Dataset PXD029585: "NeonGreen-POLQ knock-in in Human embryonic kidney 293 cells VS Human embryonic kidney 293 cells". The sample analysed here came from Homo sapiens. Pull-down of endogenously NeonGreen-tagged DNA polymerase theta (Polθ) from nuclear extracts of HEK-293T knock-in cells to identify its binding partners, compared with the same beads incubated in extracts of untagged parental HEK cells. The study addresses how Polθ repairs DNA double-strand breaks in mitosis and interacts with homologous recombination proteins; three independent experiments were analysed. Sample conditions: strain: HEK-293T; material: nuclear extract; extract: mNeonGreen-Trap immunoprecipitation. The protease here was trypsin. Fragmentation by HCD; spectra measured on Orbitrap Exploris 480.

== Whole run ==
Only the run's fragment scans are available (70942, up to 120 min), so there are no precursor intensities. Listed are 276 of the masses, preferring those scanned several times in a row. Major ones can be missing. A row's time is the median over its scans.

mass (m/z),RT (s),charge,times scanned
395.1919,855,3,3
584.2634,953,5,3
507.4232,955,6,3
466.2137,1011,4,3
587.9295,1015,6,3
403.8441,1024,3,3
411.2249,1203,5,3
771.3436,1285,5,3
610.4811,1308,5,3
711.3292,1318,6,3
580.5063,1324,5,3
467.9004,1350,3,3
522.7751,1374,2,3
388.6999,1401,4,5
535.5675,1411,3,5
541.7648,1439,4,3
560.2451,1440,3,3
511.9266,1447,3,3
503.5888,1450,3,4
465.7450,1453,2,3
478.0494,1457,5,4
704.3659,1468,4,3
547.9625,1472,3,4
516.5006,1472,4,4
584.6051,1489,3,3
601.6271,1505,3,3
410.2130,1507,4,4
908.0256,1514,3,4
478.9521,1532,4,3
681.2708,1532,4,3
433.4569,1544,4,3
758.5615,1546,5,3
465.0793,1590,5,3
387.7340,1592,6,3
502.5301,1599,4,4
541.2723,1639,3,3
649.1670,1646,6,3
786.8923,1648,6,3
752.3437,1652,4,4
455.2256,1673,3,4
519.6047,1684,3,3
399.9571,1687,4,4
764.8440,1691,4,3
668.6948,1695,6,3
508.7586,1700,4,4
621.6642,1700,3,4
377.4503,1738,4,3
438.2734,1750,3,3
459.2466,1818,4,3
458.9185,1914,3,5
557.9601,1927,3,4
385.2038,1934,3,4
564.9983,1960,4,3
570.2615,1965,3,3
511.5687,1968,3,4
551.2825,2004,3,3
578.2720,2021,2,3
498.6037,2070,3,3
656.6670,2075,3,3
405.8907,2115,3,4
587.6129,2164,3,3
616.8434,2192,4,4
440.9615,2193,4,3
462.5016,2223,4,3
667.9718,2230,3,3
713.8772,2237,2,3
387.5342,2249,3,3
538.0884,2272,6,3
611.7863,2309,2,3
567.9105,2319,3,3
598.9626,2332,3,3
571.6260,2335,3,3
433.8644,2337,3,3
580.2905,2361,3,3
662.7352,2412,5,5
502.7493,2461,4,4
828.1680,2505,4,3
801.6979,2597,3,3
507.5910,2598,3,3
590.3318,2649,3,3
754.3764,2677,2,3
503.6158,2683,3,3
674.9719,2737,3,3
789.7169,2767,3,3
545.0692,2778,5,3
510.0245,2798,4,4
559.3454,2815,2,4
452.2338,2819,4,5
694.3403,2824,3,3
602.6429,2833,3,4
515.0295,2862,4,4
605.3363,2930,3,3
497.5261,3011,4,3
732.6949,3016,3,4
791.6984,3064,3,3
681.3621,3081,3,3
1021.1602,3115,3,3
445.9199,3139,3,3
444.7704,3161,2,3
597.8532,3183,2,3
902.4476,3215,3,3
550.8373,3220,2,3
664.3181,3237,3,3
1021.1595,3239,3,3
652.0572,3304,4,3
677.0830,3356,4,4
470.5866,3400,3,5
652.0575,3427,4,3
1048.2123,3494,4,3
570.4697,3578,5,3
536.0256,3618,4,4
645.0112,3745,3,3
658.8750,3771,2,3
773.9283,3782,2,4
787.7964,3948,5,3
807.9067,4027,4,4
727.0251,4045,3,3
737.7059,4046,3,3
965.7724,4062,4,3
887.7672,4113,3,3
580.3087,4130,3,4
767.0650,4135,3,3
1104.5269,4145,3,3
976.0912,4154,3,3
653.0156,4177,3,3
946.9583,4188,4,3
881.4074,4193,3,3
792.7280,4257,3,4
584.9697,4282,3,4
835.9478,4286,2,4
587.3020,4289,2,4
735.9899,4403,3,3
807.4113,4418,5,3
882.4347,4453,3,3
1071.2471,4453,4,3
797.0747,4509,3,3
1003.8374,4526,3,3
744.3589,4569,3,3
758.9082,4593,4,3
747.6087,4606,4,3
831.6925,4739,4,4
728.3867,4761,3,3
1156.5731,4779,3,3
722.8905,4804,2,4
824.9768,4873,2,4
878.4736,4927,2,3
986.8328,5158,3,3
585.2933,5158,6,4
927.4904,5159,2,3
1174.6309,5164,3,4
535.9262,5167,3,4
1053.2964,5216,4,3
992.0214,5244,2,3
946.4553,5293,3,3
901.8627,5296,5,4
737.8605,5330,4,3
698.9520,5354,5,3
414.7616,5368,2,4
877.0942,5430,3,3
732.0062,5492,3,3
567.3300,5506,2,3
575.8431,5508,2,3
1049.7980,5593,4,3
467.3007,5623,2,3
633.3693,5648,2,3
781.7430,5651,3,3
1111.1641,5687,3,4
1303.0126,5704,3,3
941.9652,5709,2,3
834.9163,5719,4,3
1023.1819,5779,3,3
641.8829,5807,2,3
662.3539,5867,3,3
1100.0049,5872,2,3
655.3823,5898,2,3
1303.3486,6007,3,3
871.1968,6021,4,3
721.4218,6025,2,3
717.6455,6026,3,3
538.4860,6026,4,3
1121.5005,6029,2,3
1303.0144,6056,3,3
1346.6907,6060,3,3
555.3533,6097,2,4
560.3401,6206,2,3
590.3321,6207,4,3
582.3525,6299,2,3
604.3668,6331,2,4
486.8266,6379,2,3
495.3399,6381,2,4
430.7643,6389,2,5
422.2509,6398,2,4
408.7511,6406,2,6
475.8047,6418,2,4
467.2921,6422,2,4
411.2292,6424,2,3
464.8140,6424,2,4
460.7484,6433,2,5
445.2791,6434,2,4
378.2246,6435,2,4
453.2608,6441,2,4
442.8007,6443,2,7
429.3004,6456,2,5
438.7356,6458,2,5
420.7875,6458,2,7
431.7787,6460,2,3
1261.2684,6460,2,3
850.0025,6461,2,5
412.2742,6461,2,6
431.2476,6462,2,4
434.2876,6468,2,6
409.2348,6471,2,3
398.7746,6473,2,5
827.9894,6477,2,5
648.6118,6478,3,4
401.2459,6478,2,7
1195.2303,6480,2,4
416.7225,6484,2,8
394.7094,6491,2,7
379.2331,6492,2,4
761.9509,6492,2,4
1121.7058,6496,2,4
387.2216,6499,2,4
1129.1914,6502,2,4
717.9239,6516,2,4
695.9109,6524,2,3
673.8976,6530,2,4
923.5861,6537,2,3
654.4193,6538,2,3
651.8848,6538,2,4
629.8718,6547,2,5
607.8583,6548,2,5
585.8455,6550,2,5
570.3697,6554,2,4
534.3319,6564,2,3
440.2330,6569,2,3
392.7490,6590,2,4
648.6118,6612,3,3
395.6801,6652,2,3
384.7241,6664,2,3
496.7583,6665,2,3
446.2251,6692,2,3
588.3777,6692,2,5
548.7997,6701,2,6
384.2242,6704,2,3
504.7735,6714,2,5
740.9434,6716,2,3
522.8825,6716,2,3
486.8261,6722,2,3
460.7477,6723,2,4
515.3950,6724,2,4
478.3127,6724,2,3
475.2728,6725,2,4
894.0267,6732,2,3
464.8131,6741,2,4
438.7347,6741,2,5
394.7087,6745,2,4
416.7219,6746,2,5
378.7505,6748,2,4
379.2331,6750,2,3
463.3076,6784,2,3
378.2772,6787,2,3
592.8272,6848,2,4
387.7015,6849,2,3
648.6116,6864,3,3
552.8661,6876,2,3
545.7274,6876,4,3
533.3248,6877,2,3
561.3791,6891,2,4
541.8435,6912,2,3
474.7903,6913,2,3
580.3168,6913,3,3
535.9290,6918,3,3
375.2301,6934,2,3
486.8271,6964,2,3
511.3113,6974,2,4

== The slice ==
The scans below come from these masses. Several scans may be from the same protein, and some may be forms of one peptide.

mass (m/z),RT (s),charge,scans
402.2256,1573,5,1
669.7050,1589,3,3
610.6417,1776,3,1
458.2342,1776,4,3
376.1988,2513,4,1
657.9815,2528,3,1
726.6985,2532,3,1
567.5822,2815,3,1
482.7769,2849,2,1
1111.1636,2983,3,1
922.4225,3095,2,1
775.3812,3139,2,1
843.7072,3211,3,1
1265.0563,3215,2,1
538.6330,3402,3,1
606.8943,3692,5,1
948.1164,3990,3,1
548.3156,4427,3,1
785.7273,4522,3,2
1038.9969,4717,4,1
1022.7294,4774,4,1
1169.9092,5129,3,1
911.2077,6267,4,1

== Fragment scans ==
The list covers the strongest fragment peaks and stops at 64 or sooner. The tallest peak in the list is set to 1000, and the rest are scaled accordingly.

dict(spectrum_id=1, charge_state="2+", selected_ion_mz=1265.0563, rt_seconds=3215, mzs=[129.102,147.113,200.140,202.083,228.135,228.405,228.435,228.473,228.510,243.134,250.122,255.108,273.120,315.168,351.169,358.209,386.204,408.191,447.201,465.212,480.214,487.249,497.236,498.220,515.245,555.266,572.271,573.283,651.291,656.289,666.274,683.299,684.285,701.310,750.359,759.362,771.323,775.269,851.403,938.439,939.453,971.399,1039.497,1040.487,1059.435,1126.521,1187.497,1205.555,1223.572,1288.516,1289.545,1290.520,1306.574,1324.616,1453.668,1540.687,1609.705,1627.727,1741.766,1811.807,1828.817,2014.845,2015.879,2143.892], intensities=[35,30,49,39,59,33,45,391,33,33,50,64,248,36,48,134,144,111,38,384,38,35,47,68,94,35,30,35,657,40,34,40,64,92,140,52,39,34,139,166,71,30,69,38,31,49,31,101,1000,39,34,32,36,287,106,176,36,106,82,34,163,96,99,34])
Match: ASNLEGESNSSETPSTSTVWGGTCK (confident)
Source protein: S1 RNA-binding domain-containing protein 1 (SRBD1, Q8N5C6)
Marked peaks: y1-H2O (129.102); y1 (147.113); int. NL-CO (200.140); int. SN (202.083); int. NL (228.135); int. LE (243.134); y2 (250.122); b3-H2O (255.108); b3 (273.120); int. SNL (315.168); y3 (351.169); a4 (358.209); b4 (386.204); y4 (408.191); y5-H2O (447.201); y5 (465.212); a5 (487.249); b5-H2O (497.236); b5-NH3 (498.220); b5 (515.245); b6 (572.271); y6 (651.291); b7-H2O (683.299); b7-NH3 (684.285); b7 (701.310); y7 (750.359); b8-NH3 (771.323); y8 (851.403); y9 (938.439); b10-H2O (971.399); y10 (1039.497); y11 (1126.521); y12-H2O (1205.555); y12 (1223.572); b13-H2O (1288.516); y13 (1324.616); y14 (1453.668); y15 (1540.687); y16-H2O (1609.705); y16 (1627.727); y17 (1741.766); y18 (1828.817); y20 (2014.845); y21 (2143.892)

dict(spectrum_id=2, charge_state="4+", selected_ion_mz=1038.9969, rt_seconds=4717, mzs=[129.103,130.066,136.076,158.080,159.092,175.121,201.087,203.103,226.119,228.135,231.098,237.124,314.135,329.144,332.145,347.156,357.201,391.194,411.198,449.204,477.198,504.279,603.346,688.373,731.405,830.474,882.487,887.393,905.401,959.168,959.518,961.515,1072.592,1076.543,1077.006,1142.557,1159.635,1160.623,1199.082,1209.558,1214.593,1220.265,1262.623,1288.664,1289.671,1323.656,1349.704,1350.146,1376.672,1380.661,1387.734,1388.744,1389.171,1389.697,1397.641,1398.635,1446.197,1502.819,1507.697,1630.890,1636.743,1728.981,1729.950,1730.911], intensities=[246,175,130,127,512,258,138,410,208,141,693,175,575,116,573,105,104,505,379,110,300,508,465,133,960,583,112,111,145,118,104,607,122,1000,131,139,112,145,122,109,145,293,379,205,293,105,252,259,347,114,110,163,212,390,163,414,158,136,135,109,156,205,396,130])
Match: TETYPQGQPVKFPANANSTKEEVEMNWDMVQVLSER (fairly confident)
Source protein: S1 RNA-binding domain-containing protein 1 (SRBD1, Q8N5C6)
Marked peaks: imm(Y) (136.076); imm(W) (159.092); y1 (175.121); a2 (203.103); int. PQ (226.119); int. VQ (228.135); b2 (231.098); b3-H2O (314.135); b3 (332.145); y6-H2O²⁺ (357.201); y3 (391.194); int. PQGQ (411.198); b4-H2O (477.198); y4 (504.279); y5 (603.346); y6 (731.405); y7 (830.474); b8-H2O (887.393); b8 (905.401); y8 (961.515); y9 (1076.543); y32³⁺ (1220.265); y10 (1262.623); b25²⁺ (1389.171); y12 (1507.697); y13 (1636.743)

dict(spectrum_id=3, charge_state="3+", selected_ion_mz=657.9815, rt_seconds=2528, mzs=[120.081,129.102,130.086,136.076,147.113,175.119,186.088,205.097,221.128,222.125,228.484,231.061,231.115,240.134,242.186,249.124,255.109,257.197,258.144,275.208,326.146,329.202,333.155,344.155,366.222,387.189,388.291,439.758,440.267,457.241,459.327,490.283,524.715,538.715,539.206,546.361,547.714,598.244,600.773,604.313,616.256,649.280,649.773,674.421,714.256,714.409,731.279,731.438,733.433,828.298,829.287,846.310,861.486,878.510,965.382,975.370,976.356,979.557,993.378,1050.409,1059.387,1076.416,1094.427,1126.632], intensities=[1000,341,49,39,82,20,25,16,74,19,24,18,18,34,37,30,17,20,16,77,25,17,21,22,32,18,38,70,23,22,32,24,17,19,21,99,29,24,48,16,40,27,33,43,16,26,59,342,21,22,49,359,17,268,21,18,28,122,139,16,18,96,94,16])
Match: KEENDDDFTFGQSALKK (confident)
Source protein: S1 RNA-binding domain-containing protein 1 (SRBD1, Q8N5C6)
Marked peaks: imm(F) (120.081); y1-H2O (129.102); y1-NH3 (130.086); y1 (147.113); int. GQ (186.088); int. FG (205.097); int. FT-CO (221.128); int. DD (231.061); int. FT-H2O (231.115); b2-H2O (240.134); int. LK (242.186); int. FT (249.124); y2-H2O (257.197); b2 (258.144); y2 (275.208); y6-NH3²⁺ (329.202); int. FGQ (333.155); int. GQSA (344.155); y7²⁺ (366.222); b3 (387.189); y3 (388.291); y8²⁺ (439.758); y4 (459.327); y9²⁺ (490.283); b9-H2O²⁺ (538.715); b9-NH3²⁺ (539.206); y5 (546.361); b9²⁺ (547.714); b5-H2O (598.244); b5 (616.256); y6 (674.421); b6-NH3 (714.256); y7-NH3 (714.409); b6 (731.279); y7 (731.438); b7-H2O (828.298); b7-NH3 (829.287); b7 (846.310); y8-NH3 (861.486); y8 (878.510); a8 (965.382); b8-H2O (975.370); b8-NH3 (976.356); y9 (979.557); b8 (993.378); b9-H2O (1076.416); b9 (1094.427); y10 (1126.632)

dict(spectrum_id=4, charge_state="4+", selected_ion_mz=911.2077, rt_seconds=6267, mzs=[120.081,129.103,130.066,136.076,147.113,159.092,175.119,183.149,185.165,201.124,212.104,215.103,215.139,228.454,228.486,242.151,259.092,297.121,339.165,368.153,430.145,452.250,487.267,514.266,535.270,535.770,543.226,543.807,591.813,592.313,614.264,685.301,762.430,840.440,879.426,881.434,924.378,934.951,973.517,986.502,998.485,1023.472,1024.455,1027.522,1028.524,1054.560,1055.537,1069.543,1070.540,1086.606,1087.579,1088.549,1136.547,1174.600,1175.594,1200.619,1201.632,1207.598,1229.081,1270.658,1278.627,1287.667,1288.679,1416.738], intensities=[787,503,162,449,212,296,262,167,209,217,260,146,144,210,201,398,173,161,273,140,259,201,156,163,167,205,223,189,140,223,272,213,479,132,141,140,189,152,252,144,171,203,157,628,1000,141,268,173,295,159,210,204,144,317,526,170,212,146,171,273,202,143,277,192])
Match: IVNGHLQPNLVDLCASVAELDDKSISDMWTMVK (tentative)
Source protein: Nuclear pore complex protein Nup93 (NUP93, Q8N1F7), if the peptide is right
Marked peaks: y1-H2O (129.103); y1 (147.113); imm(W) (159.092); a2 (185.165); b9²⁺ (487.267); b10²⁺ (543.807); b7 (762.430); y16²⁺ (934.951); b9 (973.517); b29³⁺ (1055.537); b10 (1086.606); y22²⁺ (1229.081); y23²⁺ (1278.627)

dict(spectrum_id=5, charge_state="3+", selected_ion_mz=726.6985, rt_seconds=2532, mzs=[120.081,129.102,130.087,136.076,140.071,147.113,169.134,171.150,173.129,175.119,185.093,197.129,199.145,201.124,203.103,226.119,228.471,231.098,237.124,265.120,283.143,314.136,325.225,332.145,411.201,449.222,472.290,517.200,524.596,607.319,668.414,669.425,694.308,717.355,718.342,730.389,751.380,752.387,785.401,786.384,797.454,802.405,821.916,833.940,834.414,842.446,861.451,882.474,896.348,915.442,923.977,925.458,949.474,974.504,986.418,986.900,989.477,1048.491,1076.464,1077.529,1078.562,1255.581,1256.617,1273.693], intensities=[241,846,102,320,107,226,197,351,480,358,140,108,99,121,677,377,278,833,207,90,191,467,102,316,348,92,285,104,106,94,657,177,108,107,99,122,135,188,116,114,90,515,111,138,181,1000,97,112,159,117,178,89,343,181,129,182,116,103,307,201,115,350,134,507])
Match: TETYPQGQPVKFPANANSTK (fairly confident)
Source protein: S1 RNA-binding domain-containing protein 1 (SRBD1, Q8N5C6)
Marked peaks: imm(F) (120.081); y1-H2O (129.102); y1-NH3 (130.087); imm(Y) (136.076); y1 (147.113); a2 (203.103); b2 (231.098); int. PQG (283.143); b3-H2O (314.136); int. PVK (325.225); b3 (332.145); int. PQGQ (411.201); int. PVKF (472.290); int. PQGQPV (607.319); y15-NH3²⁺ (785.401); y8 (802.405); y16²⁺ (842.446); y17²⁺ (923.977); y9 (949.474); y18²⁺ (974.504); y12 (1273.693)

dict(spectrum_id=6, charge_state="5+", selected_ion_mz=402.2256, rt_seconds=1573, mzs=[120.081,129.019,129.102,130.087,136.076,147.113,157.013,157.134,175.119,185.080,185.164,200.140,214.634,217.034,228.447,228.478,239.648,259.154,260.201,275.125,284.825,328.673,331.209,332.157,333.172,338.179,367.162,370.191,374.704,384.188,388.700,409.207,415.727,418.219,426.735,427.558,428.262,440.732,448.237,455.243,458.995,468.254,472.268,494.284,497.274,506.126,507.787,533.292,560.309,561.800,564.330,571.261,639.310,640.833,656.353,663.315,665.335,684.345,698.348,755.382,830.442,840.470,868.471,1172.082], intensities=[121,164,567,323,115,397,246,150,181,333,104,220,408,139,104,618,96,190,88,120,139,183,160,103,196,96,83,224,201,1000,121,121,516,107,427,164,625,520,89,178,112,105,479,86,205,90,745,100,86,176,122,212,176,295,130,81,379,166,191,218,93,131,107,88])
Match: NIHHHQILAINRGENLK (confident)
Source protein: S1 RNA-binding domain-containing protein 1 (SRBD1, Q8N5C6)
Marked peaks: y1-H2O (129.102); y1-NH3 (130.087); y1 (147.113); a2 (200.140); y2 (260.201); b6²⁺ (384.188); y7²⁺ (415.727); b7²⁺ (440.732); y8²⁺ (472.268); b8²⁺ (497.274); y9²⁺ (507.787); y5 (560.309); y10²⁺ (564.330); b5 (639.310); y7 (830.442)

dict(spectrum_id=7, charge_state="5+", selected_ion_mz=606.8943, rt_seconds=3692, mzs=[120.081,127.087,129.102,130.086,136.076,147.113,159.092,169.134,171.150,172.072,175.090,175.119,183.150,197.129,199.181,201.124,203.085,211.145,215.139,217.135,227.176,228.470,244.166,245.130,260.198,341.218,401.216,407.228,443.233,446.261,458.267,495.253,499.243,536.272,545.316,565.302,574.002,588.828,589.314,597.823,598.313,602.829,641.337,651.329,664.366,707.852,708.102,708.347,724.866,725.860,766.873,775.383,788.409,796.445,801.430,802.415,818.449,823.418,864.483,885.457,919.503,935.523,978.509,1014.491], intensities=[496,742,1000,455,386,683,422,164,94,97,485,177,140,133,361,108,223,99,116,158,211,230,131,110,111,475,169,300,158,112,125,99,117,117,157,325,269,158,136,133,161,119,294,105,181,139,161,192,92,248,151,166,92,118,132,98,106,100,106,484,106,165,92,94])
Match: MSECLLKAM[+15.9949]LNCKTFEELEHVSAPYK (leaning); else M[+15.9949]SECLLKAMLNCKTFEELEHVSAPYK (doubtful)
These differ only in where the modification sits.
Source protein: S1 RNA-binding domain-containing protein 1 (SRBD1, Q8N5C6)
Marked peaks for the first candidate: imm(F) (120.081); y1-H2O (129.102); y1-NH3 (130.086); imm(Y) (136.076); y1 (147.113); y7²⁺ (401.216); y3 (407.228); y5 (565.302); y11²⁺ (651.329); y6 (664.366); y12²⁺ (724.866); y13-NH3²⁺ (766.873); y13²⁺ (775.383); y7 (801.430)

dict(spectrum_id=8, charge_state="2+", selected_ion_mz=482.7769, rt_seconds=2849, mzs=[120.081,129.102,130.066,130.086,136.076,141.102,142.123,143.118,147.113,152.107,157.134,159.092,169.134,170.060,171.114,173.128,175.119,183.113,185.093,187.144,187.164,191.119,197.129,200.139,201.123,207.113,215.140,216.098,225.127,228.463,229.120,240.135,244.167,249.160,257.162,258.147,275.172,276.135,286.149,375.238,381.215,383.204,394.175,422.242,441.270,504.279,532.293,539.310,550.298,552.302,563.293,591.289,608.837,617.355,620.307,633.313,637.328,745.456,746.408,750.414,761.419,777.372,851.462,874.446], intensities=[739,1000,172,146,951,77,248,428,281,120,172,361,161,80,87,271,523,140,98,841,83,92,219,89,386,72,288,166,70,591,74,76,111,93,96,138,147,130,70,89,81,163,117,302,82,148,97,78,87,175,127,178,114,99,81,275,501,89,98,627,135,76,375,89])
Match: LTLSQFQK (confident)
Source protein: Nuclear pore complex protein Nup93 (NUP93, Q8N1F7)
Marked peaks: imm(F) (120.081); y1-H2O (129.102); y1-NH3 (130.086); y1 (147.113); a2 (187.144); b2-H2O (197.129); b2 (215.140); y2-H2O (257.162); y2-NH3 (258.147); y2 (275.172); y3 (422.242); y4 (550.298); y5-NH3 (620.307); y5 (637.328); y6 (750.414); y7 (851.462)

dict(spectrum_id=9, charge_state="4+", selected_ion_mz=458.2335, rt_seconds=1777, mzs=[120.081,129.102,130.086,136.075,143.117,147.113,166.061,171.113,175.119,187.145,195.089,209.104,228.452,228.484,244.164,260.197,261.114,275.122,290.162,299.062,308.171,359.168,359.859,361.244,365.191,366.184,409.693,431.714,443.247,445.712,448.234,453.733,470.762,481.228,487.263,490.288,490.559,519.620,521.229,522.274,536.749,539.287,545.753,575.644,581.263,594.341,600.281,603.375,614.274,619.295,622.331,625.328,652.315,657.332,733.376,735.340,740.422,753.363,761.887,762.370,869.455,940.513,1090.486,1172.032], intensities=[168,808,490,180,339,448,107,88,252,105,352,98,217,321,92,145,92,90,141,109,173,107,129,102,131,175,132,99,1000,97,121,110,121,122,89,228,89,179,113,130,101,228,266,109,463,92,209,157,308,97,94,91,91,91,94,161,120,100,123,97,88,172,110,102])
Match: HGIGTDATHAEHIETIK (confident)
Source protein: DNA topoisomerase 3-alpha (TOP3A, Q13472)
Marked peaks: y1-H2O (129.102); y1-NH3 (130.086); int. GI-CO (143.117); y1 (147.113); int. GI (171.113); b2 (195.089); int. HA (209.104); y2 (260.197); b3-H2O (290.162); b3 (308.171); y9³⁺ (359.859); y3 (361.244); b4 (365.191); b9²⁺ (445.712); b5-H2O (448.234); parent-H2O⁴⁺ (453.733); y8²⁺ (470.762); b10²⁺ (481.228); y4 (490.288); b14³⁺ (490.559); b11-H2O²⁺ (536.749); y9²⁺ (539.287); b11²⁺ (545.753); b6 (581.263); y5 (603.375); b12²⁺ (614.274); y11²⁺ (625.328); b7 (652.315); y13²⁺ (733.376); b14²⁺ (735.340); y6 (740.422); b8 (753.363); y14²⁺ (761.887); y7 (869.455); y8 (940.513); b11 (1090.486)

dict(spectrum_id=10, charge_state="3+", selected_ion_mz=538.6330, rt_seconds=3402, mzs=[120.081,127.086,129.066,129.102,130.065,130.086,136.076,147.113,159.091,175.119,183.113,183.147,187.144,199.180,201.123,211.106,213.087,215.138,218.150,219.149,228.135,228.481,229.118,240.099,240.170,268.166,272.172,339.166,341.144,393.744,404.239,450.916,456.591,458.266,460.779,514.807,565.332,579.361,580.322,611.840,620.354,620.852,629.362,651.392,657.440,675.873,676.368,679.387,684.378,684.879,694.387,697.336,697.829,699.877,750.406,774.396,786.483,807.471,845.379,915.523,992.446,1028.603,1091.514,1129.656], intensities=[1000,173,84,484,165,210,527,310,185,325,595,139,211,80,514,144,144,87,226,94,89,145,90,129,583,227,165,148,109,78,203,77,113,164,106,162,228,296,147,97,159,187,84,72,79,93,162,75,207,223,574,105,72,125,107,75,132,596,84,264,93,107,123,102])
Match: EVQQTLEELRAVAK (confident)
Source protein: S1 RNA-binding domain-containing protein 1 (SRBD1, Q8N5C6)
Marked peaks: y1-H2O (129.102); y1-NH3 (130.086); y1 (147.113); a2 (201.123); b2-H2O (211.106); y2 (218.150); b2 (229.118); b3-H2O (339.166); y7²⁺ (393.744); y8²⁺ (458.266); y9²⁺ (514.807); y10²⁺ (565.332); y11-H2O²⁺ (620.354); y11-NH3²⁺ (620.852); y11²⁺ (629.362); y6 (657.440); y12-H2O²⁺ (684.378); y12-NH3²⁺ (684.879); y7 (786.483); y8 (915.523); y9 (1028.603); y10 (1129.656)

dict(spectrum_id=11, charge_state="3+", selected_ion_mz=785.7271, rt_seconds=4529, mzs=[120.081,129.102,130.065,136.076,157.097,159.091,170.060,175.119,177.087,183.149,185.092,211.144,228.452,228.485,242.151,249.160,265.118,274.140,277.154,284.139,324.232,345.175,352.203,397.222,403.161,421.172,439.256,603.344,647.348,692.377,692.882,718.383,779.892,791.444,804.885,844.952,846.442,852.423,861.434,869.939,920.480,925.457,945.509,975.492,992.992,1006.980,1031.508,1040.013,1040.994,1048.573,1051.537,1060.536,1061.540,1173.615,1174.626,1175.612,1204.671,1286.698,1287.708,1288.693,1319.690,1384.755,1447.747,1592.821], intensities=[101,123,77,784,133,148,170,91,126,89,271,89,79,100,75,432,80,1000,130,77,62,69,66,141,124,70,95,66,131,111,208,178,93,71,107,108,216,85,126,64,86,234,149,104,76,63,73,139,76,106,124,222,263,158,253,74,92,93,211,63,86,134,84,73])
Match: YLECSALQQDGVKEVFAEAVR (confident)
Source protein: Rho-related GTP-binding protein RhoG (RHOG, P84095)
Marked peaks: imm(F) (120.081); imm(Y) (136.076); y1 (175.119); a2 (249.160); b2 (277.154); y6 (692.377); y14-NH3²⁺ (779.892); y7 (791.444); y15²⁺ (844.952); y8 (920.480); y18²⁺ (975.492); y19-NH3²⁺ (1031.508); y19²⁺ (1040.013); y9 (1048.573); y11 (1204.671); y12 (1319.690); y13 (1447.747)
Another precursor seems to contribute: WPLLDVQAGSLQSR (2+), giving b2 (284.139); b3 (397.222); y6 (647.348); y7 (718.383); y8 (846.442); y9 (945.509); y10 (1060.536); y11 (1173.615)

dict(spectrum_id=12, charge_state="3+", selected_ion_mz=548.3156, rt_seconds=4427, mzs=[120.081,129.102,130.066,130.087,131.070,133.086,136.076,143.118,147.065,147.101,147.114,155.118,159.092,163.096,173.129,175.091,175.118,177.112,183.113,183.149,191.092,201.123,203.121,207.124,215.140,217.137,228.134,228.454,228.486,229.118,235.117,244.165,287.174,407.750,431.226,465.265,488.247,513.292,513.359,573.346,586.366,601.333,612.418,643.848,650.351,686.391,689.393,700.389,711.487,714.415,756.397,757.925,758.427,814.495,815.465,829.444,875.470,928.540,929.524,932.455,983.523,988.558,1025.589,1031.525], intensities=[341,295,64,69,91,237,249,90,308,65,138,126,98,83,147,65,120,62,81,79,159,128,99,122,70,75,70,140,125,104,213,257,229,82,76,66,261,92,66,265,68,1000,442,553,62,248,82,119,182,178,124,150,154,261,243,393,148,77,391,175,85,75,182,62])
Match: DLINKMLTINPSKR (fairly confident)
Source protein: Calcium/calmodulin-dependent protein kinase type II subunit alpha (CAMK2A, Q9UQM7)
Marked peaks: y1 (175.118); a2 (201.123); b2 (229.118); b8²⁺ (465.265); b9-NH3²⁺ (513.292); y5 (601.333); y6 (714.415); y7 (815.465); y8 (928.540); b8 (929.524); b9-NH3 (1025.589)

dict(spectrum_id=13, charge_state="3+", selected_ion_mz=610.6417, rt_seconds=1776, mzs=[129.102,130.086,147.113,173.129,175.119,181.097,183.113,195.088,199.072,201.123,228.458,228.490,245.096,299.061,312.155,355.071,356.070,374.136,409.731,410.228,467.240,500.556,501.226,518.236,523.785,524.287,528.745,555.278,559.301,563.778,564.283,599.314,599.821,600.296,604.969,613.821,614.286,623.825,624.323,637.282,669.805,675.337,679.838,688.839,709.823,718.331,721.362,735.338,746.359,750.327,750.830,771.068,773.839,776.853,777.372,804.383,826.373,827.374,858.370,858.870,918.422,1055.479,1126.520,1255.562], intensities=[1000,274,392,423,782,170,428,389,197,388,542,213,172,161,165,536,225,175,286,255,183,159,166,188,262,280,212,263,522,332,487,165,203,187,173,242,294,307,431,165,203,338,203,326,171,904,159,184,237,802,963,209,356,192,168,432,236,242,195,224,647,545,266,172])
Same neutral mass as scan 9, in a different charge state and at about the same time. Recurring here: scan 9's b2, b12²⁺, b14²⁺ and y1.
Match: HGIGTDATHAEHIETIK (fairly confident)
Source protein: DNA topoisomerase 3-alpha (TOP3A, Q13472)
Marked peaks: y1-H2O (129.102); y1-NH3 (130.086); y1 (147.113); b2 (195.088); parent-NH3³⁺ (604.969); b12²⁺ (614.286); b14²⁺ (735.338); b15-H2O²⁺ (776.853)
Another precursor seems to contribute: ISEPM[+15.9949]EAHNEGSNLER (3+), giving y1 (175.119); b2 (201.123); y6 (675.337); y7 (804.383); y8 (918.422); y9 (1055.479); y10 (1126.520); y11 (1255.562)

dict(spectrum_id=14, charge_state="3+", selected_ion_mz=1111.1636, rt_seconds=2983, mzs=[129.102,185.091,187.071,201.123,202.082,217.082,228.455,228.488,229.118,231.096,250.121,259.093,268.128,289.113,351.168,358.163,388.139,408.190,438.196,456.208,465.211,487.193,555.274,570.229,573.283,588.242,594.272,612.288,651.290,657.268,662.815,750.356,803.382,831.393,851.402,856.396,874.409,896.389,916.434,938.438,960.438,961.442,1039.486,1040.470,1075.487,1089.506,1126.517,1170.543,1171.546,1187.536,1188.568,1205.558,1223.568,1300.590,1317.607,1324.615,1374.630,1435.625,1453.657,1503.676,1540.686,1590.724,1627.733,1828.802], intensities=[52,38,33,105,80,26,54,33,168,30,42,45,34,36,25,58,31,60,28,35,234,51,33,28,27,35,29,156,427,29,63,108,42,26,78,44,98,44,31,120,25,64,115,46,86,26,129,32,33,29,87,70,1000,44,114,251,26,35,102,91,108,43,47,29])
Against scan 1, this peptide measures about 802.37 Da heavier. Shared peaks include that scan's y10, y11, y12, y13, y14, y15, y16 and y18. Moved by the same mass: scan 1's b3 to 1075.487 (b10 here), b4 to 1188.568 (b11 here), b5 to 1317.607 (b12 here), b6 to 1374.630 (b13 here), b7 to 1503.676 (b14 here).
Match: VEEETSKASNLEGESNSSETPSTSTVWGGTCK (confident)
Source protein: S1 RNA-binding domain-containing protein 1 (SRBD1, Q8N5C6)
Marked peaks: y1-H2O (129.102); int. PS (185.091); int. EG (187.071); a2 (201.123); int. SN (202.082); int. ES (217.082); b2 (229.118); int. ET (231.096); y2 (250.121); int. EE (259.093); int. SNS (289.113); y3 (351.168); b3 (358.163); y4 (408.190); y5 (465.211); int. PSTSTV (573.283); b5 (588.242); y12²⁺ (612.288); y6 (651.290); b6-H2O (657.268); y13²⁺ (662.815); y7 (750.356); b7 (803.382); y8 (851.402); b8-H2O (856.396); b8 (874.409); b17²⁺ (896.389); y9 (938.438); b9 (961.442); y10 (1039.486); b10 (1075.487); y11 (1126.517); b11-H2O (1170.543); b11-NH3 (1171.546); b11 (1188.568); y12-H2O (1205.558); y12 (1223.568); b12-NH3 (1300.590); b12 (1317.607); y13 (1324.615); b13 (1374.630); y14 (1453.657); b14 (1503.676); y15 (1540.686); b15 (1590.724); y16 (1627.733); y18 (1828.802)

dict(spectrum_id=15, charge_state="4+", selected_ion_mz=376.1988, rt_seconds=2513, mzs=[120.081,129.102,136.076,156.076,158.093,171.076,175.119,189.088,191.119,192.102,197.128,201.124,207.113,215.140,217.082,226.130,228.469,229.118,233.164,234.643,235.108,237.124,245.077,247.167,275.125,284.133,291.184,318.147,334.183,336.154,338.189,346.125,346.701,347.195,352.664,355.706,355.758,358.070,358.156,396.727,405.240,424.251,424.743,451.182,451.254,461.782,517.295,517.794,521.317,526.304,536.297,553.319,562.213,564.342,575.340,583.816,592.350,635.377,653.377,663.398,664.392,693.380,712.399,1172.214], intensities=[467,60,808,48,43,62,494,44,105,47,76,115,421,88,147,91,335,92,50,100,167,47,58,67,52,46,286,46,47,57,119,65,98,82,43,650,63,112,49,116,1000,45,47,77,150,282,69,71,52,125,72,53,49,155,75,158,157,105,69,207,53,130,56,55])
Match: AYTDELVELHRR (confident)
Source protein: Protein ENL (MLLT1, Q03111)
Marked peaks: imm(Y) (136.076); y1-NH3 (158.093); y1 (175.119); int. TD-CO (189.088); int. VE-CO (201.124); a2 (207.113); int. TD (217.082); y3-NH3²⁺ (226.130); int. VE (229.118); y3²⁺ (234.643); b2 (235.108); int. DE (245.077); y4²⁺ (291.184); b3-H2O (318.147); b3 (336.154); int. TDE (346.125); y5-H2O²⁺ (346.701); y5-NH3²⁺ (347.195); y5²⁺ (355.706); y6-NH3²⁺ (396.727); y6²⁺ (405.240); b4 (451.182); y3-NH3 (451.254); y7²⁺ (461.782); y8-H2O²⁺ (517.295); y8-NH3²⁺ (517.794); y8²⁺ (526.304); b5-H2O (562.213); y9²⁺ (583.816); y5-NH3 (693.380)

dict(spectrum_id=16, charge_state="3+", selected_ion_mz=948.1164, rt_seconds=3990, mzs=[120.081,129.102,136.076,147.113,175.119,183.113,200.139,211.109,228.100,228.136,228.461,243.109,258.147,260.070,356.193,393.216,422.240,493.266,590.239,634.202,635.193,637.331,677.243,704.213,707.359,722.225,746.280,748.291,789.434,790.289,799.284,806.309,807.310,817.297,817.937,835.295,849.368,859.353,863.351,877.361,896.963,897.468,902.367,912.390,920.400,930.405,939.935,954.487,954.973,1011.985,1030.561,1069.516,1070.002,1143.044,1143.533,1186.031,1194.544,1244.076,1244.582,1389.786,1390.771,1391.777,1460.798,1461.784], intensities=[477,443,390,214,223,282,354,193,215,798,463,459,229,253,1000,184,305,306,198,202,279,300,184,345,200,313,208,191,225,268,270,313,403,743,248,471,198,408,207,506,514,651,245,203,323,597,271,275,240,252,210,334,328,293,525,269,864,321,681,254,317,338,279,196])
Against scan 8, the neutral mass is about 1877.79 Da heavier. The peaks in common include scan 8's y1, y3 and y5.
Match: LNQVCFDDDGTSSPQDRLTLSQFQK (confident)
Source protein: Nuclear pore complex protein Nup93 (NUP93, Q8N1F7)
Marked peaks: imm(F) (120.081); y1-H2O (129.102); y1 (147.113); a2 (200.139); b2-NH3 (211.109); b2 (228.136); y2-NH3 (258.147); b3 (356.193); y3 (422.240); y5 (637.331); y14²⁺ (817.937); y16²⁺ (896.963); y16²⁺ M+1 (897.468); y17²⁺ (954.487); y18²⁺ (1011.985); y19²⁺ (1069.516); y20²⁺ (1143.044); y21-NH3²⁺ (1186.031); y21²⁺ (1194.544); y22²⁺ (1244.076); y22²⁺ M+1 (1244.582); y12 (1460.798)

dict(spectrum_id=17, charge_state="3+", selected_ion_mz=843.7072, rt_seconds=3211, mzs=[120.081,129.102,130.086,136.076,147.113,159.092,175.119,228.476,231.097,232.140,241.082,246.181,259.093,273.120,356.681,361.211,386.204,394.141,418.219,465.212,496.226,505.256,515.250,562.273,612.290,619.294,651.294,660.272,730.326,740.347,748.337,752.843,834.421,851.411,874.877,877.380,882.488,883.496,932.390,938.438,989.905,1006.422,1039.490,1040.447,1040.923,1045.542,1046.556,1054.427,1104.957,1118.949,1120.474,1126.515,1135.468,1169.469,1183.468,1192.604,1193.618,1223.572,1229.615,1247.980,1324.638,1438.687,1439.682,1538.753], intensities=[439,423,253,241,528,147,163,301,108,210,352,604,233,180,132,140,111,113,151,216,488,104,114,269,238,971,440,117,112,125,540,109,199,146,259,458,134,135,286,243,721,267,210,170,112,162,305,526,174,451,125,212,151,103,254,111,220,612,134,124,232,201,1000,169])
Same neutral mass as scan 1, at another charge and at about the same time. The peaks in common include that scan's y5, y6, y8, y9, y10, y11, y12 and y13.
Match: ASNLEGESNSSETPSTSTVWGGTCK (confident)
Source protein: S1 RNA-binding domain-containing protein 1 (SRBD1, Q8N5C6)
Marked peaks: y1-H2O (129.102); y1-NH3 (130.086); y1 (147.113); imm(W) (159.092); b3 (273.120); b4 (386.204); y5 (465.212); b5 (515.250); y12²⁺ (612.290); y6 (651.294); y8 (851.411); y9 (938.438); y10 (1039.490); y22-NH3²⁺ (1120.474); y11 (1126.515); y12 (1223.572); y13 (1324.638)
Another precursor seems to contribute: SHRDPFFGGMTRDEDDDEEEEEEGGSWGR (4+), giving y1 (175.119); y2 (232.140); y3 (418.219); b4 (496.226); y5 (562.273); y6 (619.294); b6 (740.347); y7 (748.337); y8 (877.380); y9 (1006.422); y10 (1135.468)

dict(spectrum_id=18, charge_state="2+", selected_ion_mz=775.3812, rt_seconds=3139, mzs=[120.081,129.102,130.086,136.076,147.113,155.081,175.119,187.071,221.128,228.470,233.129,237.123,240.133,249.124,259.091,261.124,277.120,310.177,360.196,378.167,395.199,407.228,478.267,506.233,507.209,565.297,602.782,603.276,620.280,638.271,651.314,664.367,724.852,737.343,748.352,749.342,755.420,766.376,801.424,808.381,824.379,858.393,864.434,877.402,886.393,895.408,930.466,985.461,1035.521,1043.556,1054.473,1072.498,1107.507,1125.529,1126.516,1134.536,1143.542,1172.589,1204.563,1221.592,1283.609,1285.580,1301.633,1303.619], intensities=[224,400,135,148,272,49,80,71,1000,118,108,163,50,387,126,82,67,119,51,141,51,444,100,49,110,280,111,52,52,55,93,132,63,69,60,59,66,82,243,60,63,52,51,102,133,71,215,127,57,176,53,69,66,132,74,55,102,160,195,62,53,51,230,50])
Match: TFEELEHVSAPYK (confident)
Source protein: S1 RNA-binding domain-containing protein 1 (SRBD1, Q8N5C6)
Marked peaks: imm(F) (120.081); y1-H2O (129.102); y1-NH3 (130.086); imm(Y) (136.076); y1 (147.113); a2 (221.128); int. PY-CO (233.129); b2 (249.124); int. EE (259.091); int. PY (261.124); int. FE (277.120); y2 (310.177); b3 (378.167); y3 (407.228); y4 (478.267); b4 (507.209); y5 (565.297); y11²⁺ (651.314); y6 (664.367); y12²⁺ (724.852); b6 (749.342); parent-H2O²⁺ (766.376); y7 (801.424); a7 (858.393); b7 (886.393); y8 (930.466); b8 (985.461); y9 (1043.556); b9-H2O (1054.473); b9 (1072.498); b10-H2O (1125.529); b10 (1143.542); y10 (1172.589); y11-H2O (1283.609); y11 (1301.633)

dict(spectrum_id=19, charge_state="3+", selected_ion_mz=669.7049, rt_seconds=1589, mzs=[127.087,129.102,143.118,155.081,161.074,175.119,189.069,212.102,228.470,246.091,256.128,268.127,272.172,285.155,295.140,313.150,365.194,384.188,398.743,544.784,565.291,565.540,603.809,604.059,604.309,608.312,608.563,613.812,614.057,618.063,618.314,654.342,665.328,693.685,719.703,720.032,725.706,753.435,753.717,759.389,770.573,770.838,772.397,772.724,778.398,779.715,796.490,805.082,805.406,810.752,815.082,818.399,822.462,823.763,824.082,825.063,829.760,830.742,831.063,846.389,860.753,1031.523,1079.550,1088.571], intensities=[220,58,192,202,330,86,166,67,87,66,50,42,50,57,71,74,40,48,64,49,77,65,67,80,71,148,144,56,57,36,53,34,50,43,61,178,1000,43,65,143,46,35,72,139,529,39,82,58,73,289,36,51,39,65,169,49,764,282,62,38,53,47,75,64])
Match: NIHHHQILAINRGENLK (tentative)
Source protein: S1 RNA-binding domain-containing protein 1 (SRBD1, Q8N5C6), if the peptide is right
Marked peaks: y1-H2O (129.102); b3 (365.194); b6²⁺ (384.188); y13²⁺ (753.435)

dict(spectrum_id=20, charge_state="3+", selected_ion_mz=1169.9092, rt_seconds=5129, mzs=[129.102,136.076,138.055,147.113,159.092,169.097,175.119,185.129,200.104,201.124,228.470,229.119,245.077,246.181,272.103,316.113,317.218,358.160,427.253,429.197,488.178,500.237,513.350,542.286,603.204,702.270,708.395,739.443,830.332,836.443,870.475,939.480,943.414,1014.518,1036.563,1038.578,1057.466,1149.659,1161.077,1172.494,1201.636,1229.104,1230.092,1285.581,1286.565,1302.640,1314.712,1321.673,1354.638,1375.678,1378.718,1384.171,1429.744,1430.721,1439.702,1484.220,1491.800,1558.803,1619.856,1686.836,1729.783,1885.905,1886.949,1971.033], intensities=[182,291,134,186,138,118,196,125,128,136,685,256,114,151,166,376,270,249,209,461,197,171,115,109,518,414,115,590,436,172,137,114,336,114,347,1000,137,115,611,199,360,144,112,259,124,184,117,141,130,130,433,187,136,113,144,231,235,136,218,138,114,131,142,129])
Match: LDEALAQYFGNGTELAQQEDIYPAMPEPIRK (confident)
Source protein: DNA topoisomerase 3-alpha (TOP3A, Q13472)
Marked peaks: y1-H2O (129.102); imm(Y) (136.076); y1 (147.113); a2 (201.124); b2 (229.119); int. DEA (316.113); b3 (358.160); b4 (429.197); y4 (513.350); b5 (542.286); y6 (739.443); y7 (870.475); y9 (1038.578); y10 (1201.636); y22²⁺ (1229.104); y23²⁺ (1302.640); y11 (1314.712); y24²⁺ (1384.171); y12 (1429.744); y25-NH3²⁺ (1439.702); y13 (1558.803); y14 (1686.836)

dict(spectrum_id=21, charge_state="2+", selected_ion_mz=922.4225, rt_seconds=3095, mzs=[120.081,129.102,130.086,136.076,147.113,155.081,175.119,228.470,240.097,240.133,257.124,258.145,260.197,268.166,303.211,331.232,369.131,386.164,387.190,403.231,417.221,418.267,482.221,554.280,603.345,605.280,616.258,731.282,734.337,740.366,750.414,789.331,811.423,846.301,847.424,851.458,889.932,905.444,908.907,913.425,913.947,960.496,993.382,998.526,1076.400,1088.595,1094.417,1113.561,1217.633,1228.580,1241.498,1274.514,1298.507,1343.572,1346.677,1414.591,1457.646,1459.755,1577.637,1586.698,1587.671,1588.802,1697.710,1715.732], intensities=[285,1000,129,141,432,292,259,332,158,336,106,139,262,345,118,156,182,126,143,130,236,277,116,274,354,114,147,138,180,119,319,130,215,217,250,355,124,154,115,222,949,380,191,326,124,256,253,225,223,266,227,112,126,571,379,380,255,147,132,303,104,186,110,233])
Compared with scan 3, this peptide measures about 128.09 Da lighter. Recurring here: scan 3's b2, b3, b5, b6, b7, b8, b9 and y1. Shifted by that mass: that scan's y3 to 260.197 (y2 here), y4 to 331.232 (y3 here), y5 to 418.267 (y4 here), y7 to 603.345 (y6 here), y8 to 750.414 (y7 here).
Match: KEENDDDFTFGQSALK (confident)
Source protein: S1 RNA-binding domain-containing protein 1 (SRBD1, Q8N5C6)
Marked peaks: imm(F) (120.081); y1-H2O (129.102); y1-NH3 (130.086); y1 (147.113); b2-H2O (240.133); b2 (258.145); y2 (260.197); y3 (331.232); b3 (387.190); y8-H2O²⁺ (417.221); y4 (418.267); y6 (603.345); b5 (616.258); b6 (731.282); y7 (750.414); b7 (846.301); y8 (851.458); parent-H2O²⁺ (913.425); b8 (993.382); y9 (998.526); b9-H2O (1076.400); b9 (1094.417); y10 (1113.561); y11 (1228.580); b10 (1241.498); b11 (1298.507); y13 (1457.646); y14 (1586.698); b15 (1697.710); y15 (1715.732)
Another precursor seems to contribute: QQEIEEKLIEEETAR (2+), giving y1 (175.119); b2 (257.124); b3 (386.164); y8 (960.496); y9 (1088.595); y10 (1217.633); y11 (1346.677); y12 (1459.755); y13 (1588.802)

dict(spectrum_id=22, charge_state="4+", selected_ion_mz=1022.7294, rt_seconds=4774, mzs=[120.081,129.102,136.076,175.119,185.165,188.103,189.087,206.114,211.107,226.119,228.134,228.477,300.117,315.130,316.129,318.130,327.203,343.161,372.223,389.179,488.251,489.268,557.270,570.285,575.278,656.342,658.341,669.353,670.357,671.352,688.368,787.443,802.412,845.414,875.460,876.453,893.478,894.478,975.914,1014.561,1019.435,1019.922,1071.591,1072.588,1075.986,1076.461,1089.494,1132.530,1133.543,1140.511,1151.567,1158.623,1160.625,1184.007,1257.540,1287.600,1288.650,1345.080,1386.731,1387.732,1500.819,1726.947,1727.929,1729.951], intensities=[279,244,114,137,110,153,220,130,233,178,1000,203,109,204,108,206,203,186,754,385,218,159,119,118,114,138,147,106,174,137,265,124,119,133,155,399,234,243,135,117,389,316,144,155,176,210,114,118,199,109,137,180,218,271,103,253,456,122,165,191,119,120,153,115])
Match: VQVQDVVLKDEFSSFSELSSASEEDDKEDSAWEPQK (fairly confident)
Source protein: S1 RNA-binding domain-containing protein 1 (SRBD1, Q8N5C6)
Marked peaks: imm(F) (120.081); y1-H2O (129.102); b2-NH3 (211.107); b2 (228.134); b3 (327.203); int. VQD (343.161); y3 (372.223); b5 (570.285); b6 (669.353); y7 (845.414); y17²⁺ (975.914); y18²⁺ (1019.435); y19²⁺ (1075.986); y9 (1089.494); y20²⁺ (1140.511); y21²⁺ (1184.007); y22²⁺ (1257.540); y34³⁺ (1287.600)

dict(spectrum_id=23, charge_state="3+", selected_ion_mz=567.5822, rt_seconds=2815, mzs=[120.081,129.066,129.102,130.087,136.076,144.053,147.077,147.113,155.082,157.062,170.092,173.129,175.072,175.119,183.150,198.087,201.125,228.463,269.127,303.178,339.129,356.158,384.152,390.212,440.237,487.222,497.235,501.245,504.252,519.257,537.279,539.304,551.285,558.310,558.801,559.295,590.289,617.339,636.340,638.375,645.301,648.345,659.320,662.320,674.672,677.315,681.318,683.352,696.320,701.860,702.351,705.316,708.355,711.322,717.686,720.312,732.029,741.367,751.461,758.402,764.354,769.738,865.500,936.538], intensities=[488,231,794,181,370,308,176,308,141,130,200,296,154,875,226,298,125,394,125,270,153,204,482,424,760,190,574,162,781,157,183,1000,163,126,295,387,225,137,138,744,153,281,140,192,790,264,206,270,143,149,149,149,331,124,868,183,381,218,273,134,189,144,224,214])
Match: AGYDGESIGNCPFSQR (fairly confident)
Source protein: Chloride intracellular channel protein 6 (CLIC6, Q96NY7)
Marked peaks: imm(F) (120.081); b2 (129.066); imm(Y) (136.076); y1 (175.119); y2 (303.178); y3 (390.212); y4 (537.279); y13²⁺ (705.316); y6-NH3 (720.312)

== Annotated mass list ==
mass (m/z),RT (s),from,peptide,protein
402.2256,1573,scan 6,NIHHHQILAINRGENLK,SRBD1
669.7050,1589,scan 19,NIHHHQILAINRGENLK (uncertain),"SRBD1, if the peptide is right"
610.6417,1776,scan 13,HGIGTDATHAEHIETIK,TOP3A
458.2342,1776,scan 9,HGIGTDATHAEHIETIK,TOP3A
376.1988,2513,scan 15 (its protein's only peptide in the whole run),AYTDELVELHRR,MLLT1 (rests on one peptide)
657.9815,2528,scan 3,KEENDDDFTFGQSALKK,SRBD1
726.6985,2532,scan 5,TETYPQGQPVKFPANANSTK,SRBD1
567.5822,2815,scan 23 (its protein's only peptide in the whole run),AGYDGESIGNCPFSQR,CLIC6 (rests on one peptide)
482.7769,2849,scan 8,LTLSQFQK,NUP93
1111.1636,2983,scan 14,VEEETSKASNLEGESNSSETPSTSTVWGGTCK,SRBD1
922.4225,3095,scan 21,KEENDDDFTFGQSALK,SRBD1
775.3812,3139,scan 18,TFEELEHVSAPYK,SRBD1
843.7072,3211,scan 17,ASNLEGESNSSETPSTSTVWGGTCK,SRBD1
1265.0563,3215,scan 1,ASNLEGESNSSETPSTSTVWGGTCK,SRBD1
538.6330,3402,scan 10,EVQQTLEELRAVAK,SRBD1
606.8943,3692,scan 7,MSECLLKAM[+15.9949]LNCKTFEELEHVSAPYK (site uncertain),SRBD1
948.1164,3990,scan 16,LNQVCFDDDGTSSPQDRLTLSQFQK,NUP93
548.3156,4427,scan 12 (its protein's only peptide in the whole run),DLINKMLTINPSKR,CAMK2A (rests on one peptide)
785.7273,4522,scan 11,YLECSALQQDGVKEVFAEAVR,RHOG
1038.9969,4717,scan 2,TETYPQGQPVKFPANANSTKEEVEMNWDMVQVLSER,SRBD1
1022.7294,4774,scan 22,VQVQDVVLKDEFSSFSELSSASEEDDKEDSAWEPQK,SRBD1
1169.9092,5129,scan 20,LDEALAQYFGNGTELAQQEDIYPAMPEPIRK,TOP3A
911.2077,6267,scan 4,IVNGHLQPNLVDLCASVAELDDKSISDMWTMVK (uncertain),"NUP93, if the peptide is right"

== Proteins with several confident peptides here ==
- Scans 1, 2, 3, 5, 6, 7, 10, 14, 17, 18, 21 and 22: 11 peptides of S1 RNA-binding domain-containing protein 1 (SRBD1, Q8N5C6). These scans cover residues 10-45, 135-183, 186-221, 263-276, 291-316 and 430-446 of its 995 residues. Scan 19 may belong here too.
- Scans 8 and 16: 2 peptides of Nuclear pore complex protein Nup93 (NUP93, Q8N1F7). These scans cover residues 418-442 of its 819 residues. Scan 4 may belong here too.
- Scans 9, 13 and 20: 2 peptides of DNA topoisomerase 3-alpha (TOP3A, Q13472). These scans cover residues 530-546 and 627-657 of its 1001 residues.